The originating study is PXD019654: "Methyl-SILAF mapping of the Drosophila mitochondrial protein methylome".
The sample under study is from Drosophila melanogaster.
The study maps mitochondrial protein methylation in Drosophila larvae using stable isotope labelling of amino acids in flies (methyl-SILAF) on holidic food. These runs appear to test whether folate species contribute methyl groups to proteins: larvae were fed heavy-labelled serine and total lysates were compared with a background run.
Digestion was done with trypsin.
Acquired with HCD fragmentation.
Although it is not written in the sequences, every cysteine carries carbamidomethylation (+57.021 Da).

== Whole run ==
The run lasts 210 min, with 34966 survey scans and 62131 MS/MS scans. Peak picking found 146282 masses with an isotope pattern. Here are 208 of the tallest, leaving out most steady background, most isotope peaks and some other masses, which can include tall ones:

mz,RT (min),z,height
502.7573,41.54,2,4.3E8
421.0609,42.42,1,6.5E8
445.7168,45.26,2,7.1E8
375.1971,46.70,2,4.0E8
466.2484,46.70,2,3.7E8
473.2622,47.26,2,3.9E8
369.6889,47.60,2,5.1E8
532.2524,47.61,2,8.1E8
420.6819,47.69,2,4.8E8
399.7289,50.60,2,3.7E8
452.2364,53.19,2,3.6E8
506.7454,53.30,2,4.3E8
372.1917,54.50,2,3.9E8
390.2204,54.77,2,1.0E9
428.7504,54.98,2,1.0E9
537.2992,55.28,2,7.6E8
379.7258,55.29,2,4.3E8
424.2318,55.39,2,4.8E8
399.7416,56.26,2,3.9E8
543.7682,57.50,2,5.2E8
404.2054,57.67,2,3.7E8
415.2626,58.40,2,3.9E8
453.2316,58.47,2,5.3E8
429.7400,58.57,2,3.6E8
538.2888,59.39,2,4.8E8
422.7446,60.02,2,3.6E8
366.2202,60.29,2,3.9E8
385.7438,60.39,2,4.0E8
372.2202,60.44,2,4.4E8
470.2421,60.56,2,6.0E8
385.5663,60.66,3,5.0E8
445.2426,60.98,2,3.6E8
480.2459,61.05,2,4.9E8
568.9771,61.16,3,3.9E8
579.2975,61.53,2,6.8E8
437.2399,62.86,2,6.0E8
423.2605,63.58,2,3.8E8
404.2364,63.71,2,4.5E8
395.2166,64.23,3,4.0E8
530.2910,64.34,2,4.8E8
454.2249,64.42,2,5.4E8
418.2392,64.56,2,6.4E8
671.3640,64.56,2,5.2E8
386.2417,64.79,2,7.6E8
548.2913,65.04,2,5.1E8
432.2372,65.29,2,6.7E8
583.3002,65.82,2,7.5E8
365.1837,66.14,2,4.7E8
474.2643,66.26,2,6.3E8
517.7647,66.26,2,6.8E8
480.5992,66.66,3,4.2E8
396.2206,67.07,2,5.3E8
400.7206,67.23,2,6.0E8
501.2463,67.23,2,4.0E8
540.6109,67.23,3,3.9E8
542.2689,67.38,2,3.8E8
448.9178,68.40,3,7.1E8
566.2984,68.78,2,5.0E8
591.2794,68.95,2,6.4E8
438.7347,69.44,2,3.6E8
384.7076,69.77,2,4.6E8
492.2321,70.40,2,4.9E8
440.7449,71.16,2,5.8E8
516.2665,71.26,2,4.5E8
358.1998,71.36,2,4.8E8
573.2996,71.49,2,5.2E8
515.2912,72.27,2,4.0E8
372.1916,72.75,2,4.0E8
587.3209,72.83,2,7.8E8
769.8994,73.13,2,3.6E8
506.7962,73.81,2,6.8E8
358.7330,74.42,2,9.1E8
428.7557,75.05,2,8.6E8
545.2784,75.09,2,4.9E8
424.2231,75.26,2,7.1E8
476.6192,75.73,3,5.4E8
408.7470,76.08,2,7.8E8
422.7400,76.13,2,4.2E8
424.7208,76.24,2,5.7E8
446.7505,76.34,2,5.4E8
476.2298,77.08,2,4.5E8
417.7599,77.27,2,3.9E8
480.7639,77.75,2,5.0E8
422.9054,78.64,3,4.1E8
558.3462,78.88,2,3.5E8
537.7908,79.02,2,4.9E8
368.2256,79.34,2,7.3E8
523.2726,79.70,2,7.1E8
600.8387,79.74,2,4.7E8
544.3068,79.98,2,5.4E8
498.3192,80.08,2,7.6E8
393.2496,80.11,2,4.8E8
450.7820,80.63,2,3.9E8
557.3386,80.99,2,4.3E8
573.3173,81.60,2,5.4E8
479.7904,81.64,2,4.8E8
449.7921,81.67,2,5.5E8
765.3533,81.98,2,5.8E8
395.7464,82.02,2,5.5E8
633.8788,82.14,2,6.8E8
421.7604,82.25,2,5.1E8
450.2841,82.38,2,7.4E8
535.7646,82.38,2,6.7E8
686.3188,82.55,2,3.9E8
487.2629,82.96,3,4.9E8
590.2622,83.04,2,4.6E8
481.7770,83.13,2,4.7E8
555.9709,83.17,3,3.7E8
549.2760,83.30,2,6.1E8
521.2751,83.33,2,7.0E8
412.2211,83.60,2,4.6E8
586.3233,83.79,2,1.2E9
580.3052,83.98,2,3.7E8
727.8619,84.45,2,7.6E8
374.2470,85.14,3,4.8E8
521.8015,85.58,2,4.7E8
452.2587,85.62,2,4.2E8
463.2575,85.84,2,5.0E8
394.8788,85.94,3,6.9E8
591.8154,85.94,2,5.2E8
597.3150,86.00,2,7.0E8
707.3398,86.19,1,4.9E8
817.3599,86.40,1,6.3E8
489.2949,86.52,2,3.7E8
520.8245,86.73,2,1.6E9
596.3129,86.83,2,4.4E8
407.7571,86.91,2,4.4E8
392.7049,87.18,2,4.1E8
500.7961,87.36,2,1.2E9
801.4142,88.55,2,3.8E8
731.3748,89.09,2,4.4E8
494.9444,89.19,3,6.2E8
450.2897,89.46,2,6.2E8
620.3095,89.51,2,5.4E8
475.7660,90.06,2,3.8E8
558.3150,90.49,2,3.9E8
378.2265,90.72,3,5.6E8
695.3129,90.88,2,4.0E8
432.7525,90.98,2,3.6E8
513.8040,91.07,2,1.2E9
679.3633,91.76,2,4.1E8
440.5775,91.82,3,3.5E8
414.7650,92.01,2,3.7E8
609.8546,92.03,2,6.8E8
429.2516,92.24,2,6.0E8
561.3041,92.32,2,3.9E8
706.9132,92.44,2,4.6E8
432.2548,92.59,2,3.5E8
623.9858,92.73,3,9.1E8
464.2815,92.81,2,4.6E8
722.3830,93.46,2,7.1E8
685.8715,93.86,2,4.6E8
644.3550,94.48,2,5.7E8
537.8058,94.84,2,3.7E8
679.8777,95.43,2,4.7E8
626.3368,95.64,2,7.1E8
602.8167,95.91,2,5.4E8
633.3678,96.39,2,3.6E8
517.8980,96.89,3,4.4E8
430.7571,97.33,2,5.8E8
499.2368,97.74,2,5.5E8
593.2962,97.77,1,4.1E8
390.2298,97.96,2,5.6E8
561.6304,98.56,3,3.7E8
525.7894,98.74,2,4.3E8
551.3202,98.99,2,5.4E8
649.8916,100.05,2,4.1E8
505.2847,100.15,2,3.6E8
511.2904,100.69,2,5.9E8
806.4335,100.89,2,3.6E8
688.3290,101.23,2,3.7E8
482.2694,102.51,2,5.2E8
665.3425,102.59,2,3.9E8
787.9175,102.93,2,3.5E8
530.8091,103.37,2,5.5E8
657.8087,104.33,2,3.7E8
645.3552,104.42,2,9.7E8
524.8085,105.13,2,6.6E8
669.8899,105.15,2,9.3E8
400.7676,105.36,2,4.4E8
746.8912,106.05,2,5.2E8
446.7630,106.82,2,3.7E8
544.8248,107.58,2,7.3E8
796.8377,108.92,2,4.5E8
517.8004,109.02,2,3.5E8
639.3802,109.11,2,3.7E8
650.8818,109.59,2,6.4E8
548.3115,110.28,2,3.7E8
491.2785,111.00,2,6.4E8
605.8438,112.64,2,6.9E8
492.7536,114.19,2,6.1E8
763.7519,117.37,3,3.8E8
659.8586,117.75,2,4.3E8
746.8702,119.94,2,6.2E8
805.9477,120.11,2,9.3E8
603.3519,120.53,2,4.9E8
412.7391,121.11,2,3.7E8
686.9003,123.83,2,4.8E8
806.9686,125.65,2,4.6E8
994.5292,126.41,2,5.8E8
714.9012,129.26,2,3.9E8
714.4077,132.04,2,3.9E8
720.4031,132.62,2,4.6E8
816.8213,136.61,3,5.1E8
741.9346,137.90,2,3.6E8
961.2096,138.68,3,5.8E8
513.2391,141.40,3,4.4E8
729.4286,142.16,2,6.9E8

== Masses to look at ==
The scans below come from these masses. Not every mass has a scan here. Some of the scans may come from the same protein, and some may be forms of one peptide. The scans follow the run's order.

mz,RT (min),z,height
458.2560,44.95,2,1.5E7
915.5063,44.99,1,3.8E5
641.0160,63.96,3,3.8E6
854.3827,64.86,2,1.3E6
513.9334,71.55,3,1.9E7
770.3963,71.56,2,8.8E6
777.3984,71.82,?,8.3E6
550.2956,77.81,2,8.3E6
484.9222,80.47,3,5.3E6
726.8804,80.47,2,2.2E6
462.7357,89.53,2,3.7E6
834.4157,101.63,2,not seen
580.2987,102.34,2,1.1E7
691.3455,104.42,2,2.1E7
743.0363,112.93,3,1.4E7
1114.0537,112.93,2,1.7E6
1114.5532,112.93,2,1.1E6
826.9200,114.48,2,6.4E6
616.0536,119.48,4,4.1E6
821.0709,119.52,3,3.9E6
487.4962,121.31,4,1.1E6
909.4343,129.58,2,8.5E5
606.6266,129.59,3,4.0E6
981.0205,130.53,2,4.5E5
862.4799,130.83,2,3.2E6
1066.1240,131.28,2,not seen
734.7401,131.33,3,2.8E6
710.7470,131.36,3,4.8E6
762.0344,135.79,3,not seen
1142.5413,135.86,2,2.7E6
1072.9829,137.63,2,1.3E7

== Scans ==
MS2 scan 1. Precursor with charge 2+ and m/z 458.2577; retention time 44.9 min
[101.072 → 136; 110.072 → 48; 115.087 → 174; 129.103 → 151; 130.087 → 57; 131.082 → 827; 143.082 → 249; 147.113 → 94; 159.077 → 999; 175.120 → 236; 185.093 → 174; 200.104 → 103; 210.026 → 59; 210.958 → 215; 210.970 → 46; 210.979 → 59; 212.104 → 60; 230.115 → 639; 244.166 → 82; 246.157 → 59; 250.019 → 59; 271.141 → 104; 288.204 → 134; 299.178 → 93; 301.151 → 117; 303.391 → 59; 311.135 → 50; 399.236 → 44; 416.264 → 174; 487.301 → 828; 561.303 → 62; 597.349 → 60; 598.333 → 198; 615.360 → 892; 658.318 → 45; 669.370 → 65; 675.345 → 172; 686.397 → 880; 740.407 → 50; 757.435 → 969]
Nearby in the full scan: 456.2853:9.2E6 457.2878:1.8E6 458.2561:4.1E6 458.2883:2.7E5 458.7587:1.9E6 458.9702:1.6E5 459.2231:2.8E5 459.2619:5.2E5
Matched peaks: 175.120 (y(1)), 288.204 (y(2)), 416.264 (y(3)), 487.301 (y(4)), 615.360 (y(5)), 686.397 (y(6)), 757.435 (y(7)), 159.077 (b(2)), 230.115 (b(3)), 301.151 (b(4)), 399.236 (y(3)-NH3), 598.333 (y(5)-NH3), 669.370 (y(6)-NH3), 740.407 (y(7)-NH3), 212.104 (b(3)-H2O), 131.082 (a(2)), 115.087 (int(AA-CO)), 143.082 (int(AA)), 200.104 (int(AQ)), 271.141 (int(AAQ)), 101.072 (imm(Q))
Call: SAAAQAQLR
Certainty: secure

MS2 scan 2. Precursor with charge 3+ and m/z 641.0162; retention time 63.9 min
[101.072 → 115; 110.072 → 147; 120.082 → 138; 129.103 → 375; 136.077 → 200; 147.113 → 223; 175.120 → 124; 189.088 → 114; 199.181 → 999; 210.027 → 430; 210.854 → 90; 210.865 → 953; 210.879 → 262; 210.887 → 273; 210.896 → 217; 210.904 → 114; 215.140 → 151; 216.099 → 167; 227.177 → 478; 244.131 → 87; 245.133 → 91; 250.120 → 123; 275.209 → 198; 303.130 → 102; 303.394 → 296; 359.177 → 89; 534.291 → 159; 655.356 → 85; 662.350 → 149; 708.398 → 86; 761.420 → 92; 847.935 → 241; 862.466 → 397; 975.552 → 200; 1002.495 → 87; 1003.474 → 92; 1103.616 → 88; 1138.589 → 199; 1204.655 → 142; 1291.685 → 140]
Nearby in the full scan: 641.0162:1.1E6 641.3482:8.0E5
Matched peaks: 147.113 (y(1)), 275.209 (y(2)), 534.291 (y(5)), 662.350 (y(6)), 761.420 (y(7)), 862.466 (y(8)), 975.552 (y(9)), 1103.616 (y(10)), 1204.655 (y(11)), 1291.685 (y(12)), 847.935 (y(16)++), 227.177 (b(2)), 129.103 (y(1)-H2O), 199.181 (a(2)), 189.088 (int(TS)), 215.140 (int(IT)), 216.099 (int(SQ)), 244.131 (int(DK)), 303.130 (int(SSQ)), 101.072 (imm(Q))
Call: IITSSQSTQITVQGSDKK
Certainty: secure

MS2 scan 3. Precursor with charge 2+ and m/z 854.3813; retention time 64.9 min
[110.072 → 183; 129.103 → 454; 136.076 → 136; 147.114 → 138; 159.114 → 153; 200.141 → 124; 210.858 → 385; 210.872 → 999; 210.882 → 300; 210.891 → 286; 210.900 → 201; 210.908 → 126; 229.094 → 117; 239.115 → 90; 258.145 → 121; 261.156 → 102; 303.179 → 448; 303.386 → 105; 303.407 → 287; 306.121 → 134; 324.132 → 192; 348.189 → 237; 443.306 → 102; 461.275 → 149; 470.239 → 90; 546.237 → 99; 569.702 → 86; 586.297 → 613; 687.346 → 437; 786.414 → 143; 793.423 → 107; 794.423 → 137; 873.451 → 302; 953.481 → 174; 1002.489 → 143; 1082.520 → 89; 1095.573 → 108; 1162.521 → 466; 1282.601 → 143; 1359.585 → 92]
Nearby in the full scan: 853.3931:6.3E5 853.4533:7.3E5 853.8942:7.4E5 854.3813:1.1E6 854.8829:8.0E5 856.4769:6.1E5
Matched peaks: 303.179 (y(2)), 586.297 (y(5)), 687.346 (y(6)), 786.414 (y(7)), 873.451 (y(8)), 1002.489 (y(9)), 1162.521 (y(10)), 546.237 (b(5)), 159.114 (a(2))
Call: SVNNMCESVTPADQR
Certainty: secure

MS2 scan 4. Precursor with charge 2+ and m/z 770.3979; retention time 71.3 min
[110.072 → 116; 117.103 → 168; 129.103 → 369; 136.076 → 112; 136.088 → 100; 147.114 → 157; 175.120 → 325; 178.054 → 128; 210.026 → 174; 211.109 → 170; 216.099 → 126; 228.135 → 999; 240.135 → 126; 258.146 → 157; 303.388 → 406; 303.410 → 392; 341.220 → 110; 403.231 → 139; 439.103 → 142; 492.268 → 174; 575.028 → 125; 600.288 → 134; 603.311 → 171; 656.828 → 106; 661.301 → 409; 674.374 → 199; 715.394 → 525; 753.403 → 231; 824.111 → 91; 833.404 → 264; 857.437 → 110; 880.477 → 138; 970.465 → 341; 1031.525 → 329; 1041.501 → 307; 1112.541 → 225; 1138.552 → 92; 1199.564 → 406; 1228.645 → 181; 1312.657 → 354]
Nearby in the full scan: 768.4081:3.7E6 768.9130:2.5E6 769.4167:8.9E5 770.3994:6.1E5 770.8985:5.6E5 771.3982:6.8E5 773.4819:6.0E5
Matched peaks: 175.120 (y(1)), 403.231 (y(3)), 603.311 (y(5)), 833.404 (y(7)), 970.465 (y(8)), 1041.501 (y(9)), 1112.541 (y(10)), 1199.564 (y(11)), 600.288 (y(11)++), 1312.657 (y(12)), 656.828 (y(12)++), 228.135 (b(2)), 341.220 (b(3)), 211.109 (b(2)-NH3), 110.072 (imm(H))
Call: VQISAAHTEAEIDR
Certainty: secure

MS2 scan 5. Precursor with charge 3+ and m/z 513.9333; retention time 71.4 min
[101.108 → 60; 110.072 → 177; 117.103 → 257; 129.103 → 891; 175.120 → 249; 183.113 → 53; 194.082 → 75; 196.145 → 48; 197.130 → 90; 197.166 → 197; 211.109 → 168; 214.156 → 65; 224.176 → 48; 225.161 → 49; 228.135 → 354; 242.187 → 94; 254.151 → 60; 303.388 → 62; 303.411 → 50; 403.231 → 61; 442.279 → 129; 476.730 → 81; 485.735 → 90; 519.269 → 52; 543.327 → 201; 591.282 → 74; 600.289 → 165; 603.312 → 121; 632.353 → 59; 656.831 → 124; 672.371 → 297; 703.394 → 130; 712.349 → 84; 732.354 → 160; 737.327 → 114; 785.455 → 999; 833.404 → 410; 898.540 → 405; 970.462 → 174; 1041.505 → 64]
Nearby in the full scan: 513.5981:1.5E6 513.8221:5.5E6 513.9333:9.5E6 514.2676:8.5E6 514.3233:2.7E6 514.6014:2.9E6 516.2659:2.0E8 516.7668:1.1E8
Same neutral mass as scan 4, at another charge and at about the same time. The peaks in common include that scan's y(1), y(3), y(5), y(7), y(8), y(9), y(11)++ and y(12)++.
Matched peaks: 175.120 (y(1)), 403.231 (y(3)), 603.312 (y(5)), 732.354 (y(6)), 833.404 (y(7)), 970.462 (y(8)), 485.735 (y(8)++), 1041.505 (y(9)), 600.289 (y(11)++), 656.831 (y(12)++), 228.135 (b(2)), 476.730 (y(8)-H2O++), 591.282 (y(11)-H2O++), 712.349 (y(13)-NH3++), 211.109 (b(2)-NH3), 110.072 (imm(H))
Call: VQISAAHTEAEIDR
Certainty: secure
Probable co-eluting peptide: KILETPGLR, charge 2, m/z 513.82; its peaks: 242.187 (b(2)), 442.279 (y(4)), 543.327 (y(5)), 672.371 (y(6)), 785.455 (y(7)), 898.540 (y(8))

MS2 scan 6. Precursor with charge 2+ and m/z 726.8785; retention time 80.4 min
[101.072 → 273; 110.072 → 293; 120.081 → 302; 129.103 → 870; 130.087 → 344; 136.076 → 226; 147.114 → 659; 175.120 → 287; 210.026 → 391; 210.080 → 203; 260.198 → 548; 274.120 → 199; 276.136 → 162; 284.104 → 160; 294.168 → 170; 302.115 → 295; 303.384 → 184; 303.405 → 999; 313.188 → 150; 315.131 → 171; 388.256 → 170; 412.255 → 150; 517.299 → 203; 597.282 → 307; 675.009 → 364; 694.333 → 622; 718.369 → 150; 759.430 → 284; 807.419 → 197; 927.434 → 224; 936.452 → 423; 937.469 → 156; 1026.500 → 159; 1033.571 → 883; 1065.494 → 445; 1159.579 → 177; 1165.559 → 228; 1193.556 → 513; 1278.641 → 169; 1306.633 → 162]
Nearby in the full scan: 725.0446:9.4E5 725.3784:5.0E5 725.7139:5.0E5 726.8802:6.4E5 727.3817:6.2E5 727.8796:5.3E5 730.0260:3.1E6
Matched peaks: 147.114 (y(1)), 260.198 (y(2)), 388.256 (y(3)), 517.299 (y(4)), 759.430 (y(6)), 1159.579 (y(10)), 294.168 (b(2)), 694.333 (b(6)), 807.419 (b(7)), 936.452 (b(8)), 1065.494 (b(9)), 1193.556 (b(10)), 597.282 (b(10)++), 1306.633 (b(11)), 129.103 (y(1)-H2O), 130.087 (y(1)-NH3), 1165.559 (a(10)), 1278.641 (a(11)), 718.369 (precursor-NH3++), 101.072 (imm(Q)), 110.072 (imm(H))
Call: HRDLGDLEEQLK
Certainty: secure

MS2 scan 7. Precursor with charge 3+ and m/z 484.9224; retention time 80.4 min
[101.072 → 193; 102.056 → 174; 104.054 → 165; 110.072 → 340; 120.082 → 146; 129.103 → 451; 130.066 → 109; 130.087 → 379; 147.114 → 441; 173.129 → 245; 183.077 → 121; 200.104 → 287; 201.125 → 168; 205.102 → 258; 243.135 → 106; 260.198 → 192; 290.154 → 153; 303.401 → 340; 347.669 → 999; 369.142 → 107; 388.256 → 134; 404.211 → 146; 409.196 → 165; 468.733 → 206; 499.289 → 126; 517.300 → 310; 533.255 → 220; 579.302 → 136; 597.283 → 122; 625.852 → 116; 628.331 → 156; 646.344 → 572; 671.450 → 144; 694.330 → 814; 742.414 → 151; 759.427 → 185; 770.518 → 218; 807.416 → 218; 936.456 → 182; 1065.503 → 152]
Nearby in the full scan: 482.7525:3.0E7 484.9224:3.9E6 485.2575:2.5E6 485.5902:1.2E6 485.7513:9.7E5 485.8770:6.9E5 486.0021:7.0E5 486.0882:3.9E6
The same neutral mass as scan 6, at another charge and at about the same time. Shared peaks include that scan's b(8), b(9), b(10)++, y(1), y(2), y(3), y(4) and y(6).
Matched peaks: 147.114 (y(1)), 260.198 (y(2)), 388.256 (y(3)), 517.300 (y(4)), 646.344 (y(5)), 759.427 (y(6)), 409.196 (b(3)), 205.102 (b(3)++), 579.302 (b(5)), 290.154 (b(5)++), 694.330 (b(6)), 347.669 (b(6)++), 807.416 (b(7)), 404.211 (b(7)++), 936.456 (b(8)), 468.733 (b(8)++), 1065.503 (b(9)), 533.255 (b(9)++), 597.283 (b(10)++), 129.103 (y(1)-H2O), 130.087 (y(1)-NH3), 499.289 (y(4)-H2O), 628.331 (y(5)-H2O), 243.135 (int(LE)), 101.072 (imm(Q)), 102.056 (imm(E)), 110.072 (imm(H))
Call: HRDLGDLEEQLK
Certainty: secure

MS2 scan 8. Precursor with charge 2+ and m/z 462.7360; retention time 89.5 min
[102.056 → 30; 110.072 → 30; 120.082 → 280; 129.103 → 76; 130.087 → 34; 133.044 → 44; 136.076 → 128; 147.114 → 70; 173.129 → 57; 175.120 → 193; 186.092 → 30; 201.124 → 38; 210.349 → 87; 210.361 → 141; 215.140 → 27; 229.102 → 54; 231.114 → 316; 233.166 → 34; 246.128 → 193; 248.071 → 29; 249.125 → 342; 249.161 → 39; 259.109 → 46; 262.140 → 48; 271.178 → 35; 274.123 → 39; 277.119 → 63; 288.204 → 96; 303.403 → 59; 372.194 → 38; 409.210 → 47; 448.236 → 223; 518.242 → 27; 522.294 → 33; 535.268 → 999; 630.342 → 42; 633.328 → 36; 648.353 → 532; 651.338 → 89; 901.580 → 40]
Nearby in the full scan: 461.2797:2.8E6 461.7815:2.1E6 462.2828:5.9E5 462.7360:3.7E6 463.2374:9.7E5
Matched peaks: 175.120 (y(1)), 288.204 (y(2)), 448.236 (y(3)), 535.268 (y(4)), 648.353 (y(5)), 277.119 (b(2)), 271.178 (y(2)-NH3), 518.242 (y(4)-NH3), 630.342 (y(5)-H2O), 259.109 (b(2)-H2O), 372.194 (b(3)-H2O), 102.056 (a(1)), 249.125 (a(2)), 173.129 (int(LS-CO)), 201.124 (int(LS)), 246.128 (int(CI-CO)), 248.071 (int(SC)), 274.123 (int(CI)), 120.082 (imm(F)), 133.044 (imm(C(cam)))
Call: EFLSCIR
Certainty: secure

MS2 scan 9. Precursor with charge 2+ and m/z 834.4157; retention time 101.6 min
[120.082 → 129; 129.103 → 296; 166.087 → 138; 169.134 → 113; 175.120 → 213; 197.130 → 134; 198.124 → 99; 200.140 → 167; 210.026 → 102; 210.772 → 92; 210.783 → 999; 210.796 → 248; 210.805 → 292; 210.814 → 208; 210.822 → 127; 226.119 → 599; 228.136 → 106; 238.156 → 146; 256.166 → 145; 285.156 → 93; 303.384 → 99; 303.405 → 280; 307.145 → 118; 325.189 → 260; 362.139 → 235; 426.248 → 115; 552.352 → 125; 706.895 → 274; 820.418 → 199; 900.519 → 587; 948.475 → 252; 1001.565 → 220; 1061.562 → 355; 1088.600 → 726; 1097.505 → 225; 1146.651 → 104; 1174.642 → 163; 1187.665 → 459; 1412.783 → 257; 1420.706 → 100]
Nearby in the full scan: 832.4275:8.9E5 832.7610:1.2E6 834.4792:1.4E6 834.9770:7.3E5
Matched peaks: 175.120 (y(1)), 820.418 (y(7)), 948.475 (y(8)), 1061.562 (y(9)), 1174.642 (y(10)), 1420.706 (y(12)), 362.139 (b(3))
Call: VM[+15.9949]DMLLQSSELTQR selected as M+1
Certainty: secure

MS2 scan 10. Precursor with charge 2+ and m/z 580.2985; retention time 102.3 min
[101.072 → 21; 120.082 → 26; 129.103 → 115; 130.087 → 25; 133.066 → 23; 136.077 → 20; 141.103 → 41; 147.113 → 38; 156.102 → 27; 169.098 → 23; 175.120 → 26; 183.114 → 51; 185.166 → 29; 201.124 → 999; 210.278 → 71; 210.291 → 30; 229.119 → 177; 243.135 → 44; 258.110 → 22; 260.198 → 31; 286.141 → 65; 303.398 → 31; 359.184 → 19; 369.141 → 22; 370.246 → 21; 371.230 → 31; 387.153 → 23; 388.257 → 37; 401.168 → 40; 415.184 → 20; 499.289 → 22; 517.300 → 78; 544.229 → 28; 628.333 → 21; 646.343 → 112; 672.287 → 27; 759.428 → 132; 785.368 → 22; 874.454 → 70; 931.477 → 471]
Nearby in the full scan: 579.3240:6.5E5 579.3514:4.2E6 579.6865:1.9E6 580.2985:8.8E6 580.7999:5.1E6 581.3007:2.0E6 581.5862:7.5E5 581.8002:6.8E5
Against scan 6, this peptide measures about 293.16 Da lighter. Shared peaks include scan 6's y(1), y(2), y(3), y(4) and y(6). Moved by the same mass: that scan's b(6) to 401.168 (b(4) here).
Matched peaks: 147.113 (y(1)), 260.198 (y(2)), 388.257 (y(3)), 517.300 (y(4)), 646.343 (y(5)), 759.428 (y(6)), 874.454 (y(7)), 931.477 (y(8)), 229.119 (b(2)), 286.141 (b(3)), 401.168 (b(4)), 129.103 (y(1)-H2O), 130.087 (y(1)-NH3), 370.246 (y(3)-H2O), 371.230 (y(3)-NH3), 499.289 (y(4)-H2O), 628.333 (y(5)-H2O), 201.124 (a(2)), 243.135 (int(LE)), 258.110 (int(EQ)), 369.141 (int(EEQ-H2O)), 387.153 (int(EEQ)), 415.184 (int(GDLE)), 101.072 (imm(Q))
Call: DLGDLEEQLK
Certainty: secure

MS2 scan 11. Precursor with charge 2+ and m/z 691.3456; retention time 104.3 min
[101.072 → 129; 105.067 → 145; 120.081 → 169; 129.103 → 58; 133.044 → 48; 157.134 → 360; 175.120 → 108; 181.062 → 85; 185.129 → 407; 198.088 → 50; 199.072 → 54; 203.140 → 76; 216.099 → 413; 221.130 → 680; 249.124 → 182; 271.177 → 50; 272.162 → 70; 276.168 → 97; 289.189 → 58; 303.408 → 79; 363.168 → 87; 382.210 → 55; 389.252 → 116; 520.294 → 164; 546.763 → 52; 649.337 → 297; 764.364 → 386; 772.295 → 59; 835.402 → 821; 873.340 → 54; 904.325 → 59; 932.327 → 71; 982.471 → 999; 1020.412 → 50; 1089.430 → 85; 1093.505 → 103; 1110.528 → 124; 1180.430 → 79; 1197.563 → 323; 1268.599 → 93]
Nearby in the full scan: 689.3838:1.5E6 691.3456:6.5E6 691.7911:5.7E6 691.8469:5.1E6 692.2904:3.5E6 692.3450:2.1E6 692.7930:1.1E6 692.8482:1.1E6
Matched peaks: 175.120 (y(1)), 276.168 (y(2)), 389.252 (y(3)), 520.294 (y(4)), 649.337 (y(5)), 764.364 (y(6)), 835.402 (y(7)), 982.471 (y(8)), 1110.528 (y(9)), 1197.563 (y(10)), 1268.599 (y(11)), 185.129 (b(2)), 272.162 (b(3)), 1093.505 (y(9)-NH3), 546.763 (y(9)-H2O++), 382.210 (b(4)-H2O), 157.134 (a(2)), 198.088 (int(SQ-H2O)), 216.099 (int(SQ)), 363.168 (int(SQF)), 101.072 (imm(Q)), 120.081 (imm(F))
Call: LASQFADEMLTR
Certainty: secure

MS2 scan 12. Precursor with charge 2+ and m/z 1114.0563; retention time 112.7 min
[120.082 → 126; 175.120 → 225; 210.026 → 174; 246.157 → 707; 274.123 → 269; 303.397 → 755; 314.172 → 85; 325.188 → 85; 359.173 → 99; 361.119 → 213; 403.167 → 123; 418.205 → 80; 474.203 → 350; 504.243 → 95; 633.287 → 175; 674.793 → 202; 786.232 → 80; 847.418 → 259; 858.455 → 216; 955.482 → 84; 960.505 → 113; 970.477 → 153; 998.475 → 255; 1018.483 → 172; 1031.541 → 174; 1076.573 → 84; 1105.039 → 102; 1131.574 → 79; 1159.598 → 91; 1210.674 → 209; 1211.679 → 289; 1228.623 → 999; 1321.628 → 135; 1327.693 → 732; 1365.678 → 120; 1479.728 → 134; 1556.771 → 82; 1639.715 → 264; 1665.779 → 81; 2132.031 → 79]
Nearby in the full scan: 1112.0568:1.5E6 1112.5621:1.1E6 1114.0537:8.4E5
Matched peaks: 175.120 (y(1)), 246.157 (y(2)), 418.205 (y(4)), 858.455 (y(8)), 1018.483 (y(9)), 1131.574 (y(10)), 1228.623 (y(11)), 1365.678 (y(12)), 1479.728 (y(13)), 1665.779 (y(15)), 998.475 (b(10)), 359.173 (b(4)-H2O), 970.477 (a(10)), 1105.039 (precursor-NH3++), 120.082 (imm(F))
Call: AGFTIAGENHPICPVMLGDAR selected as M+1
Certainty: secure

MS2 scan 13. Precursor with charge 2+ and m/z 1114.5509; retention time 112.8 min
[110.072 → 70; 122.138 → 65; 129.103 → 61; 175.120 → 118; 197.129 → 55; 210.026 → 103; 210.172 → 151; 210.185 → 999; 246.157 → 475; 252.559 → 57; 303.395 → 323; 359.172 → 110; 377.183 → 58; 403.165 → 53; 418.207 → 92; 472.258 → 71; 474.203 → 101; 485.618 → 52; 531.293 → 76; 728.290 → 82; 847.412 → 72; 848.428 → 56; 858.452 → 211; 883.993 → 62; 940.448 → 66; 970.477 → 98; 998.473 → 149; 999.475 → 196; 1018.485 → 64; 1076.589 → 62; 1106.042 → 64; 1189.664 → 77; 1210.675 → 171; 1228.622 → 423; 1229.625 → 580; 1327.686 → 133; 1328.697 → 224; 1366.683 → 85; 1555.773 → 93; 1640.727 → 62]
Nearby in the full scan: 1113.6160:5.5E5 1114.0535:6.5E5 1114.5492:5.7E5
Matched peaks: 175.120 (y(1)), 246.157 (y(2)), 418.207 (y(4)), 531.293 (y(5)), 858.452 (y(8)), 1018.485 (y(9)), 1228.622 (y(11)), 377.183 (b(4)), 998.473 (b(10)), 359.172 (b(4)-H2O), 472.258 (b(5)-H2O), 970.477 (a(10)), 110.072 (imm(H)), 999.475 (b(10) iso1), 1229.625 (y(11) iso1)
Call: AGFTIAGENHPICPVMLGDAR selected as M+2
Certainty: probable

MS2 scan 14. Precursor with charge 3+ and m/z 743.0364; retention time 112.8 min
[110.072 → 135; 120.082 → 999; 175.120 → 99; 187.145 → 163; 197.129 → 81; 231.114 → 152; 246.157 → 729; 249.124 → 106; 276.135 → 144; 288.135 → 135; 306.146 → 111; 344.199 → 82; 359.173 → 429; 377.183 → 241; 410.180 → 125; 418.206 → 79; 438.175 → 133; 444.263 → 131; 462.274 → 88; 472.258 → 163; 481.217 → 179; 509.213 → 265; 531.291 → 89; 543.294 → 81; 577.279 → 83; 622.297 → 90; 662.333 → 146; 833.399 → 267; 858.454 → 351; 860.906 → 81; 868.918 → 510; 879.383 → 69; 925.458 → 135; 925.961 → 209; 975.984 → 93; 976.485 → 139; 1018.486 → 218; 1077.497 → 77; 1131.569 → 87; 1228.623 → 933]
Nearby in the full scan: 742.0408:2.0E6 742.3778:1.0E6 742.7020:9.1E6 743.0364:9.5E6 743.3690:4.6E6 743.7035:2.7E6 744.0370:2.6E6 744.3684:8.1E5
Matched peaks: 175.120 (y(1)), 246.157 (y(2)), 418.206 (y(4)), 531.291 (y(5)), 662.333 (y(6)), 858.454 (y(8)), 1018.486 (y(9)), 1131.569 (y(10)), 1228.623 (y(11)), 833.399 (y(15)++), 868.918 (y(16)++), 925.458 (y(17)++), 975.984 (y(18)++), 276.135 (b(3)), 377.183 (b(4)), 359.173 (b(4)-H2O), 472.258 (b(5)-H2O), 543.294 (b(6)-H2O), 197.129 (int(PV)), 231.114 (int(FT-H2O)), 249.124 (int(FT)), 288.135 (int(GFT-H2O)), 306.146 (int(GFT)), 344.199 (int(VML)), 438.175 (int(GENH)), 110.072 (imm(H)), 120.082 (imm(F)), 925.961 (y(17)++ iso1), 976.485 (y(18)++ iso1)
Call: AGFTIAGENHPICPVMLGDAR selected as M+1
Certainty: secure

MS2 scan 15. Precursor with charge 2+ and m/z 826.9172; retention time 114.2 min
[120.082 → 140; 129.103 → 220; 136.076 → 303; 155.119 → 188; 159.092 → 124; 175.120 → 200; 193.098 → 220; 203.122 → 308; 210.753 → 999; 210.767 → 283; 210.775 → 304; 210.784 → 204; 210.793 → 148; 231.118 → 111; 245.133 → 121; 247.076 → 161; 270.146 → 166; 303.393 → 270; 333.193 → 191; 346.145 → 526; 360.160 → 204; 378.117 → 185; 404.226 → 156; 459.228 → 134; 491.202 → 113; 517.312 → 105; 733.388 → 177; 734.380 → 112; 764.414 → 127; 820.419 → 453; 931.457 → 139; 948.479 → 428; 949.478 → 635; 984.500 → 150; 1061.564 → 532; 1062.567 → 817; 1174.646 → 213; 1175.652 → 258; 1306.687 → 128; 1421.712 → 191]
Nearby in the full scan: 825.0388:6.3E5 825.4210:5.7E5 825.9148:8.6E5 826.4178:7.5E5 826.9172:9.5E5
Matched peaks: 175.120 (y(1)), 404.226 (y(3)), 517.312 (y(4)), 733.388 (y(6)), 820.419 (y(7)), 948.479 (y(8)), 1061.564 (y(9)), 1174.646 (y(10)), 231.118 (b(2)), 346.145 (b(3)), 931.457 (y(8)-NH3), 203.122 (a(2)), 360.160 (int(DML)), 378.117 (int(MDM)), 491.202 (int(MDML)), 949.478 (y(8) iso1), 1062.567 (y(9) iso1), 1175.652 (y(10) iso1)
Call: VMDMLLQSSELTQR selected as M+2
Certainty: secure

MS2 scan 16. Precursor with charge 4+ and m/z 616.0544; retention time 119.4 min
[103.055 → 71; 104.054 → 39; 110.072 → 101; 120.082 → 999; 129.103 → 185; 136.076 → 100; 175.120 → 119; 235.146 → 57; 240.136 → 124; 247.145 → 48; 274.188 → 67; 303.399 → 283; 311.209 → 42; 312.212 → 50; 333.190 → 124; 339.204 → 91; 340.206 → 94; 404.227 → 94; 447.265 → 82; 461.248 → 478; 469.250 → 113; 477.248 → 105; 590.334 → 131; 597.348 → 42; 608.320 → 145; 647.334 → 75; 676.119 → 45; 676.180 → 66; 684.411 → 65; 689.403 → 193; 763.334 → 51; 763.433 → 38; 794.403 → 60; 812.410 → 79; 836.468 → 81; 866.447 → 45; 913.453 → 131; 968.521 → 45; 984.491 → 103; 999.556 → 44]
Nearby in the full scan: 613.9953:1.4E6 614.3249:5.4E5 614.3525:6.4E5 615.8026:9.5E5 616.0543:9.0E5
Matched peaks: 175.120 (y(1)), 333.190 (y(3)), 404.227 (y(4)), 461.248 (y(5)), 608.320 (y(6)), 812.410 (y(8)), 913.453 (y(9)), 984.491 (y(10)), 763.334 (y(14)++), 477.248 (b(4)), 590.334 (b(5)), 689.403 (b(6)), 836.468 (b(7)), 794.403 (y(8)-H2O), 247.145 (int(VF)), 110.072 (imm(H)), 120.082 (imm(F)), 136.076 (imm(Y))
Call: KYNALVFVDECHATGFFGATGR selected as M+1
Certainty: secure

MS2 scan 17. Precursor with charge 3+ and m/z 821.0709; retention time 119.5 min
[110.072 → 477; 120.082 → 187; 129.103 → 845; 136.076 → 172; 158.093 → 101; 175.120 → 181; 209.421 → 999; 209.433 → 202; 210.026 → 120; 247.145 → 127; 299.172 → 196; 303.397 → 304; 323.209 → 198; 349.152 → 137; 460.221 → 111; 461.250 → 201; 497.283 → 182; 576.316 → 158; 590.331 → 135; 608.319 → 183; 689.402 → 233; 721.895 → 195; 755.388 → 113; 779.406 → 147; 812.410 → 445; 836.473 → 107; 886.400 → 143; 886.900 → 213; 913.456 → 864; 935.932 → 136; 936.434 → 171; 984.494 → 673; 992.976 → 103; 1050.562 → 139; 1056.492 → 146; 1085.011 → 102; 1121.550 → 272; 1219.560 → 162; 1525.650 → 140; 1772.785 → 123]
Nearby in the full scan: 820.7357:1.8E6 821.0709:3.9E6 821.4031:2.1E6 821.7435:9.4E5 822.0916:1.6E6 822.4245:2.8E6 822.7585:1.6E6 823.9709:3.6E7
Matched peaks: 175.120 (y(1)), 461.250 (y(5)), 608.319 (y(6)), 755.388 (y(7)), 812.410 (y(8)), 913.456 (y(9)), 984.494 (y(10)), 1121.550 (y(11)), 1525.650 (y(14)), 886.400 (y(16)++), 935.932 (y(17)++), 1085.011 (y(20)++), 590.331 (b(5)), 689.402 (b(6)), 836.473 (b(7)), 1050.562 (b(9)), 158.093 (y(1)-NH3), 460.221 (b(4)-NH3), 247.145 (int(VF)), 299.172 (int(NAL)), 349.152 (int(YNA)), 110.072 (imm(H)), 120.082 (imm(F)), 136.076 (imm(Y)), 886.900 (y(16)++ iso1), 936.434 (y(17)++ iso1)
Call: KYNALVFVDECHATGFFGATGR selected as M+1
Certainty: secure

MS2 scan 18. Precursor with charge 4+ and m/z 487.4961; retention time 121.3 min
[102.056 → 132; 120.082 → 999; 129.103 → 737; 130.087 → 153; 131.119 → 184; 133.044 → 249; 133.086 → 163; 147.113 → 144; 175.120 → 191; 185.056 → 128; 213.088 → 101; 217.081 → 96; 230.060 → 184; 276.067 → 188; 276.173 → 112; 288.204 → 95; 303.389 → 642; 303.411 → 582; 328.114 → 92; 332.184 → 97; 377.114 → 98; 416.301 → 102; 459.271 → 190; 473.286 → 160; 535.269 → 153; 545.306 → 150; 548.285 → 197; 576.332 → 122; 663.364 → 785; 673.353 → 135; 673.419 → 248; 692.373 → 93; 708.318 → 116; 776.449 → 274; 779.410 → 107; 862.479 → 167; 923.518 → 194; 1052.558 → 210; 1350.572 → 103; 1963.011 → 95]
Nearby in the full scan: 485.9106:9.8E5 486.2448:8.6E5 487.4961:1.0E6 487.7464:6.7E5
Matched peaks: 147.113 (y(1)), 416.301 (y(3)), 576.332 (y(4)), 663.364 (y(5)), 332.184 (y(5)++), 776.449 (y(6)), 923.518 (y(7)), 1052.558 (y(8)), 779.410 (y(12)++), 129.103 (y(1)-H2O), 130.087 (y(1)-NH3), 377.114 (int(CDT)), 102.056 (imm(E)), 120.082 (imm(F)), 133.044 (imm(C(cam)))
Call: ICDTEFKEFLSCIRK selected as M+1
Certainty: secure

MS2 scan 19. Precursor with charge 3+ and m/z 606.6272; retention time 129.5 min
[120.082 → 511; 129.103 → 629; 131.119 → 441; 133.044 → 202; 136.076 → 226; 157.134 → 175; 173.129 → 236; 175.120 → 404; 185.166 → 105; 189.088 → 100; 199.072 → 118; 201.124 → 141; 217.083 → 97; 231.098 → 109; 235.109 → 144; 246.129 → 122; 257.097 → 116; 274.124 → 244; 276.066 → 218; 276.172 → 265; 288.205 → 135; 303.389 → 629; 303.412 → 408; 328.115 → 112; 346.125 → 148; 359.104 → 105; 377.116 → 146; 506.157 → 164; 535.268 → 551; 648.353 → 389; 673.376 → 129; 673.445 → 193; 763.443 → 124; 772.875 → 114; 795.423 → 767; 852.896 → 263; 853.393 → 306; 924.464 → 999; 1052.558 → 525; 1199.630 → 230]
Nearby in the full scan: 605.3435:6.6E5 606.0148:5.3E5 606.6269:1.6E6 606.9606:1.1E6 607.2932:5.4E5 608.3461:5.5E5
Relative to scan 8, the neutral mass is about 893.40 Da heavier. Shared peaks include that scan's y(1), y(2), y(4) and y(5).
Matched peaks: 175.120 (y(1)), 288.205 (y(2)), 535.268 (y(4)), 648.353 (y(5)), 795.423 (y(6)), 924.464 (y(7)), 1052.558 (y(8)), 1199.630 (y(9)), 772.875 (y(12)++), 852.896 (y(13)++), 274.124 (b(2)), 246.129 (a(2)), 173.129 (int(LS-CO)), 189.088 (int(DT-CO)), 199.072 (int(DT-H2O)), 201.124 (int(LS)), 217.083 (int(DT)), 231.098 (int(TE)), 276.066 (int(CD)), 276.172 (int(FK)), 328.115 (int(DTE-H2O)), 346.125 (int(DTE)), 359.104 (int(CDT-H2O)), 377.116 (int(CDT)), 506.157 (int(CDTE)), 120.082 (imm(F)), 133.044 (imm(C(cam))), 853.393 (y(13)++ iso1)
Call: ICDTEFKEFLSCIR
Certainty: secure

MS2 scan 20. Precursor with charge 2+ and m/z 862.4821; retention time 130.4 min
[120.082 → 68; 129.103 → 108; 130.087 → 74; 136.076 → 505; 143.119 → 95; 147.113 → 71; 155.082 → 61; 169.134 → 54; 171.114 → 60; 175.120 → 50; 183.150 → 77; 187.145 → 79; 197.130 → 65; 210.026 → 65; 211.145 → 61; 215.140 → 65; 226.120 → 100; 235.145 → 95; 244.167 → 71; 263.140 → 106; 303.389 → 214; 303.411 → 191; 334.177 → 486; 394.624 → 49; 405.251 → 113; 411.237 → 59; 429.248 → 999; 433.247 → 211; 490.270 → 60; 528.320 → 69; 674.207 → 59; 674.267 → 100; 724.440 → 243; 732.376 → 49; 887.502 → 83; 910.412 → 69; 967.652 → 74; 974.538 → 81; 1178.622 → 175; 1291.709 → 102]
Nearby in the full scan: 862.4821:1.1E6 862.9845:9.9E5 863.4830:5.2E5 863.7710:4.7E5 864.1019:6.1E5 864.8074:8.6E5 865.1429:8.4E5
Matched peaks: 147.113 (y(1)), 429.248 (y(4)), 528.320 (y(5)), 724.440 (y(7)), 887.502 (y(8)), 974.538 (y(9)), 1178.622 (y(11)), 1291.709 (y(12)), 171.114 (b(2)), 334.177 (b(3)), 433.247 (b(4)), 129.103 (y(1)-H2O), 130.087 (y(1)-NH3), 411.237 (y(4)-H2O), 143.119 (a(2)), 405.251 (a(4)), 169.134 (int(PV-CO)), 197.130 (int(PV)), 226.120 (int(PQ)), 235.145 (int(YV-CO)), 263.140 (int(YV)), 120.082 (imm(F)), 136.076 (imm(Y))
Call: GIYVIGFSYPVVPQGK
Certainty: secure

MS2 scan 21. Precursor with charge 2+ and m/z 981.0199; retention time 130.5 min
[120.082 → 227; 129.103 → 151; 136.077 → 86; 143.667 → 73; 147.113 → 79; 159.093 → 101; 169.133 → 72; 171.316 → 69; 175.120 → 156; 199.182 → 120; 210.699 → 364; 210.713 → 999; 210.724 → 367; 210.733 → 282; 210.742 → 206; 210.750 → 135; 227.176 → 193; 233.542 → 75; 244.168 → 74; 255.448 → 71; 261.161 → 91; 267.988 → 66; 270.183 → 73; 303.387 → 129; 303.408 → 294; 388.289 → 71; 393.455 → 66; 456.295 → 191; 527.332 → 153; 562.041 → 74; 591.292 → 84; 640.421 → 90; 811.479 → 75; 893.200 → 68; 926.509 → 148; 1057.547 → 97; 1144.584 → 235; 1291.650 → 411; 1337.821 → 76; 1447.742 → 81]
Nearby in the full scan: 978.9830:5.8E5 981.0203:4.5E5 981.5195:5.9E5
Matched peaks: 175.120 (y(1)), 456.295 (y(4)), 527.332 (y(5)), 640.421 (y(6)), 811.479 (y(8)), 926.509 (y(9)), 1057.547 (y(10)), 1144.584 (y(11)), 1291.650 (y(12)), 1447.742 (y(14)), 227.176 (b(2)), 199.182 (a(2)), 120.082 (imm(F))
Call: LIATDGVFSMDGNIAPLAR
Certainty: secure

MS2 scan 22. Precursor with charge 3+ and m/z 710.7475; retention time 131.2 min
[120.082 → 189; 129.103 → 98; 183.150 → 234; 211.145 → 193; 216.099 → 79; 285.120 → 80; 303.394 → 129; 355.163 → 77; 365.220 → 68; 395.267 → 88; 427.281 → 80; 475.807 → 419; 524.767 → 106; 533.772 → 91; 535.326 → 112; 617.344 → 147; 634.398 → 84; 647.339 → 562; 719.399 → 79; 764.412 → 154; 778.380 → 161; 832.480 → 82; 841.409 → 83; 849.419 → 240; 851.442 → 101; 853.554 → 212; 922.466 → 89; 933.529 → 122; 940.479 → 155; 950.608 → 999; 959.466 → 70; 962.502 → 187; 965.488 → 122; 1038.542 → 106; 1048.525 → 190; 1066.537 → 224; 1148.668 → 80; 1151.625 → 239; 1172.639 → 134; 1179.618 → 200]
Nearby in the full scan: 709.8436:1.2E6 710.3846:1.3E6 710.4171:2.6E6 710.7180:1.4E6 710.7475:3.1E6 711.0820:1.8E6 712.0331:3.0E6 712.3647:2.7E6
Matched peaks: 853.554 (y(9)), 427.281 (y(9)++), 950.608 (y(10)), 475.807 (y(10)++), 617.344 (b(5)), 764.412 (b(6)), 851.442 (b(7)), 965.488 (b(8)), 1066.537 (b(9)), 533.772 (b(9)++), 1179.618 (b(10)), 129.103 (y(1)-H2O), 1048.525 (b(9)-H2O), 524.767 (b(9)-H2O++), 1038.542 (a(9)), 1151.625 (a(10)), 183.150 (int(LP-CO)), 211.145 (int(LP)), 216.099 (int(NT)), 365.220 (int(PPAV)), 535.326 (int(PPAVVA)), 120.082 (imm(F))
Call: SRPYLFSNTLPPAVVAVGLK selected as M+1
Certainty: probable

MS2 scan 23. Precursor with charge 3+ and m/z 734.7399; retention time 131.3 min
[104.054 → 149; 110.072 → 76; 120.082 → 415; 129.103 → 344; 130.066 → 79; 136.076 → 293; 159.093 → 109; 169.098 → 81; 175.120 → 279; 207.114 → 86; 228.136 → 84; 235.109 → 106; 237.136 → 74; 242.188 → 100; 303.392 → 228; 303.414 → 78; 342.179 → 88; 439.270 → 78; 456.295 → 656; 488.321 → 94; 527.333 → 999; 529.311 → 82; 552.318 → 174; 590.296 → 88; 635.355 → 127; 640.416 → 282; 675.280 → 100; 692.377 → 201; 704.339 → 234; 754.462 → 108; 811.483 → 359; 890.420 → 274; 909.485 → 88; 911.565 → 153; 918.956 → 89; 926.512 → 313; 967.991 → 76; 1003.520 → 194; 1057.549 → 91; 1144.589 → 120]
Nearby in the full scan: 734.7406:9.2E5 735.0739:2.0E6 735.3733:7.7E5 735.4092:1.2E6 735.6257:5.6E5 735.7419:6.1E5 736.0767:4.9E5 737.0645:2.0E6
Relative to scan 21, the neutral mass is about 241.17 Da heavier. Recurring here: that scan's y(1), y(4), y(5), y(6), y(8), y(9), y(10) and y(11).
Matched peaks: 175.120 (y(1)), 456.295 (y(4)), 527.333 (y(5)), 640.416 (y(6)), 754.462 (y(7)), 811.483 (y(8)), 926.512 (y(9)), 1057.549 (y(10)), 1144.589 (y(11)), 242.188 (b(2)), 911.565 (b(9)), 439.270 (y(4)-NH3), 909.485 (y(9)-NH3), 169.098 (int(AP)), 207.114 (int(FS-CO)), 228.136 (int(NI)), 235.109 (int(FS)), 104.054 (imm(M)), 120.082 (imm(F))
Call: LKLIATDGVFSMDGNIAPLAR
Certainty: secure

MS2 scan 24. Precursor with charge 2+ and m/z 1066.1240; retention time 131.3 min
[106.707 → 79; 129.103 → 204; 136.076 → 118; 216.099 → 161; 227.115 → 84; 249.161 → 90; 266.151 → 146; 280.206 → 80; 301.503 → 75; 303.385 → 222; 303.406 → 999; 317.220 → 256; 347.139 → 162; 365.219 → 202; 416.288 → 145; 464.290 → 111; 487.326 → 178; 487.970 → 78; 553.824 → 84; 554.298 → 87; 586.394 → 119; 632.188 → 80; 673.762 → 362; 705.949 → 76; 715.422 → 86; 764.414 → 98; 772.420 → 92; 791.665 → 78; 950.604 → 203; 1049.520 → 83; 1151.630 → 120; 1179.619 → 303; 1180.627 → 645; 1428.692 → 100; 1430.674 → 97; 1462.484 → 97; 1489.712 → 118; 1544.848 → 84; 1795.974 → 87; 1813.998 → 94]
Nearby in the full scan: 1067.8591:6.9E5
Matched peaks: 317.220 (y(3)), 416.288 (y(4)), 487.326 (y(5)), 586.394 (y(6)), 950.604 (y(10)), 764.414 (b(6)), 1179.619 (b(10)), 772.420 (b(14)++), 129.103 (y(1)-H2O), 227.115 (b(2)-NH3), 1795.974 (b(17)-NH3), 1151.630 (a(10)), 266.151 (int(PPA)), 365.219 (int(PPAV)), 464.290 (int(PPAVV)), 136.076 (imm(Y)), 1180.627 (b(10) iso1)
Call: SRPYLFSNTLPPAVVAVGLK selected as M+2
Certainty: probable

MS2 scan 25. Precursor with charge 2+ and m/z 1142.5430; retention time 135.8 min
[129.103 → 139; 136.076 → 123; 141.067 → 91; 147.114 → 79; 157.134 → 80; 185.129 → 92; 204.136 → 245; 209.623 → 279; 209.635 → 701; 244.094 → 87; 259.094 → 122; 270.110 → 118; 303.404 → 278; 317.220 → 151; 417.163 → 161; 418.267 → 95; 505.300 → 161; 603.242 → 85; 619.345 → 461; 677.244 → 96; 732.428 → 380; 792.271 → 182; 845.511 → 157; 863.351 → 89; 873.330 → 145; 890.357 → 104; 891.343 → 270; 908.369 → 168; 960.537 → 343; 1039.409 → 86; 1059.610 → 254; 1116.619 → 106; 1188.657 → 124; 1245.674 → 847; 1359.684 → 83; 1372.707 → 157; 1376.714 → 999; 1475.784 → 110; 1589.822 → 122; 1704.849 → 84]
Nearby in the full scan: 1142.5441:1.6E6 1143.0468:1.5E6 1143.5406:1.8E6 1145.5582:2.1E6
Matched peaks: 147.114 (y(1)), 204.136 (y(2)), 317.220 (y(3)), 418.267 (y(4)), 505.300 (y(5)), 619.345 (y(6)), 732.428 (y(7)), 845.511 (y(8)), 960.537 (y(9)), 1059.610 (y(10)), 1188.657 (y(11)), 1245.674 (y(12)), 1376.714 (y(13)), 1475.784 (y(14)), 1589.822 (y(15)), 1704.849 (y(16)), 417.163 (b(4)), 908.369 (b(8)), 1039.409 (b(9)), 129.103 (y(1)-H2O), 1359.684 (y(13)-NH3), 141.067 (b(2)-H2O), 270.110 (b(3)-H2O), 677.244 (b(6)-H2O), 792.271 (b(7)-NH3), 890.357 (b(8)-H2O), 891.343 (b(8)-NH3), 259.094 (int(EE)), 136.076 (imm(Y))
Call: GTEEYDNVMGEVDIINSTLGK
Certainty: secure

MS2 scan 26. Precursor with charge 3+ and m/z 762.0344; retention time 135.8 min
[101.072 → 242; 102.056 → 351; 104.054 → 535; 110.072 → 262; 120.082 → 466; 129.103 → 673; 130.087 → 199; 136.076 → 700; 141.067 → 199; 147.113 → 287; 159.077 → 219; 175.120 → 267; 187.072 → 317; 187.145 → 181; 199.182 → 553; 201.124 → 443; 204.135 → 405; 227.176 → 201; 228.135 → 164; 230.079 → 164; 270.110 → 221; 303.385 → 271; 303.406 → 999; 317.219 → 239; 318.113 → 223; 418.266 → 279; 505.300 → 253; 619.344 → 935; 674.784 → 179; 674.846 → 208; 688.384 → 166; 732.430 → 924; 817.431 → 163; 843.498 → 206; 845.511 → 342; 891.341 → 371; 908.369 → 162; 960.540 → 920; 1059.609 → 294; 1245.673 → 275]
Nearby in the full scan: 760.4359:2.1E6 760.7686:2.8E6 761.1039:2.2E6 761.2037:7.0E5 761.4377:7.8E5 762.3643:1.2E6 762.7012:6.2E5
The same neutral mass as scan 25, in a different charge state and at about the same time. The peaks in common include that scan's y(4), y(5), y(6), y(7), y(8), y(9), y(10) and y(12).
Matched peaks: 147.113 (y(1)), 204.135 (y(2)), 317.219 (y(3)), 418.266 (y(4)), 505.300 (y(5)), 619.344 (y(6)), 732.430 (y(7)), 845.511 (y(8)), 960.540 (y(9)), 1059.609 (y(10)), 1245.673 (y(12)), 159.077 (b(2)), 908.369 (b(8)), 129.103 (y(1)-H2O), 130.087 (y(1)-NH3), 201.124 (y(4)-NH3++), 141.067 (b(2)-H2O), 270.110 (b(3)-H2O), 891.341 (b(8)-NH3), 187.072 (int(GE)), 199.182 (int(II-CO)), 227.176 (int(II)), 228.135 (int(IN)), 230.079 (int(DN)), 318.113 (int(MGE)), 102.056 (imm(E)), 104.054 (imm(M)), 136.076 (imm(Y))
Call: GTEEYDNVMGEVDIINSTLGK
Certainty: probable

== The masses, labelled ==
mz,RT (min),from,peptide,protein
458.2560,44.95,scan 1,SAAAQAQLR,Gcat
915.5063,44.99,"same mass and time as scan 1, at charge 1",SAAAQAQLR,Gcat
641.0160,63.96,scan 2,IITSSQSTQITVQGSDKK,Gcat
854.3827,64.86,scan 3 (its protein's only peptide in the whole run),SVNNMCESVTPADQR,"Uncharacterized protein, isoform C (X2JAQ5) (rests on one peptide)"
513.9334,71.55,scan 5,VQISAAHTEAEIDR,Gcat
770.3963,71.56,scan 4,VQISAAHTEAEIDR,Gcat
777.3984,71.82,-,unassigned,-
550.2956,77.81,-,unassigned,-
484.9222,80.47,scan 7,HRDLGDLEEQLK,Gcat
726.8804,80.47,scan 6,HRDLGDLEEQLK,Gcat
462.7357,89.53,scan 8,EFLSCIR,GH02741p3 (B7YZN4)
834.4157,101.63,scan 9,VM[+15.9949]DMLLQSSELTQR selected as M+1,Gcat
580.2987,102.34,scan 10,DLGDLEEQLK,Gcat
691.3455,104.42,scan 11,LASQFADEMLTR,Gcat
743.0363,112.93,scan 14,AGFTIAGENHPICPVMLGDAR selected as M+1,Gcat
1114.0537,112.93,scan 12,AGFTIAGENHPICPVMLGDAR selected as M+1,Gcat
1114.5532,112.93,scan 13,AGFTIAGENHPICPVMLGDAR selected as M+2,Gcat
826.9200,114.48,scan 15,VMDMLLQSSELTQR selected as M+2,Gcat
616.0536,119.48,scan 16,KYNALVFVDECHATGFFGATGR selected as M+1,Gcat
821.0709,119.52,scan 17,KYNALVFVDECHATGFFGATGR selected as M+1,Gcat
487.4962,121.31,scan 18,ICDTEFKEFLSCIRK selected as M+1,GH02741p3 (B7YZN4)
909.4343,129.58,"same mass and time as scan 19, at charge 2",ICDTEFKEFLSCIR,GH02741p3 (B7YZN4)
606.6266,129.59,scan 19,ICDTEFKEFLSCIR,GH02741p3 (B7YZN4)
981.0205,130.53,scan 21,LIATDGVFSMDGNIAPLAR,Gcat
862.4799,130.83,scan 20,GIYVIGFSYPVVPQGK,Gcat
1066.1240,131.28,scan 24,SRPYLFSNTLPPAVVAVGLK selected as M+2,Gcat
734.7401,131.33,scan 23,LKLIATDGVFSMDGNIAPLAR,Gcat
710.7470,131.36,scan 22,SRPYLFSNTLPPAVVAVGLK selected as M+1,Gcat
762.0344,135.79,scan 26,GTEEYDNVMGEVDIINSTLGK,Gcat
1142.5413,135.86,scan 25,GTEEYDNVMGEVDIINSTLGK,Gcat
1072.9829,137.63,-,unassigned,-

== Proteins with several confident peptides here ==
- Scans 1, 2, 4, 5, 6, 7, 9, 10, 11, 12, 13, 14, 15, 16, 17, 20, 21, 22, 23, 24, 25 and 26: 14 peptides of 2-amino-3-ketobutyrate coenzyme A ligase, mitochondrial (Gcat, Q9VTN9). These scans cover residues 19-27, 48-65, 177-188, 194-214, 221-263, 287-320, 335-383 and 388-401 of its 417 residues.
- Scans 8, 18 and 19: 3 peptides of GH02741p3 (Dmel\CG42380, B7YZN4). These scans cover residues 42-56 of its 65 residues.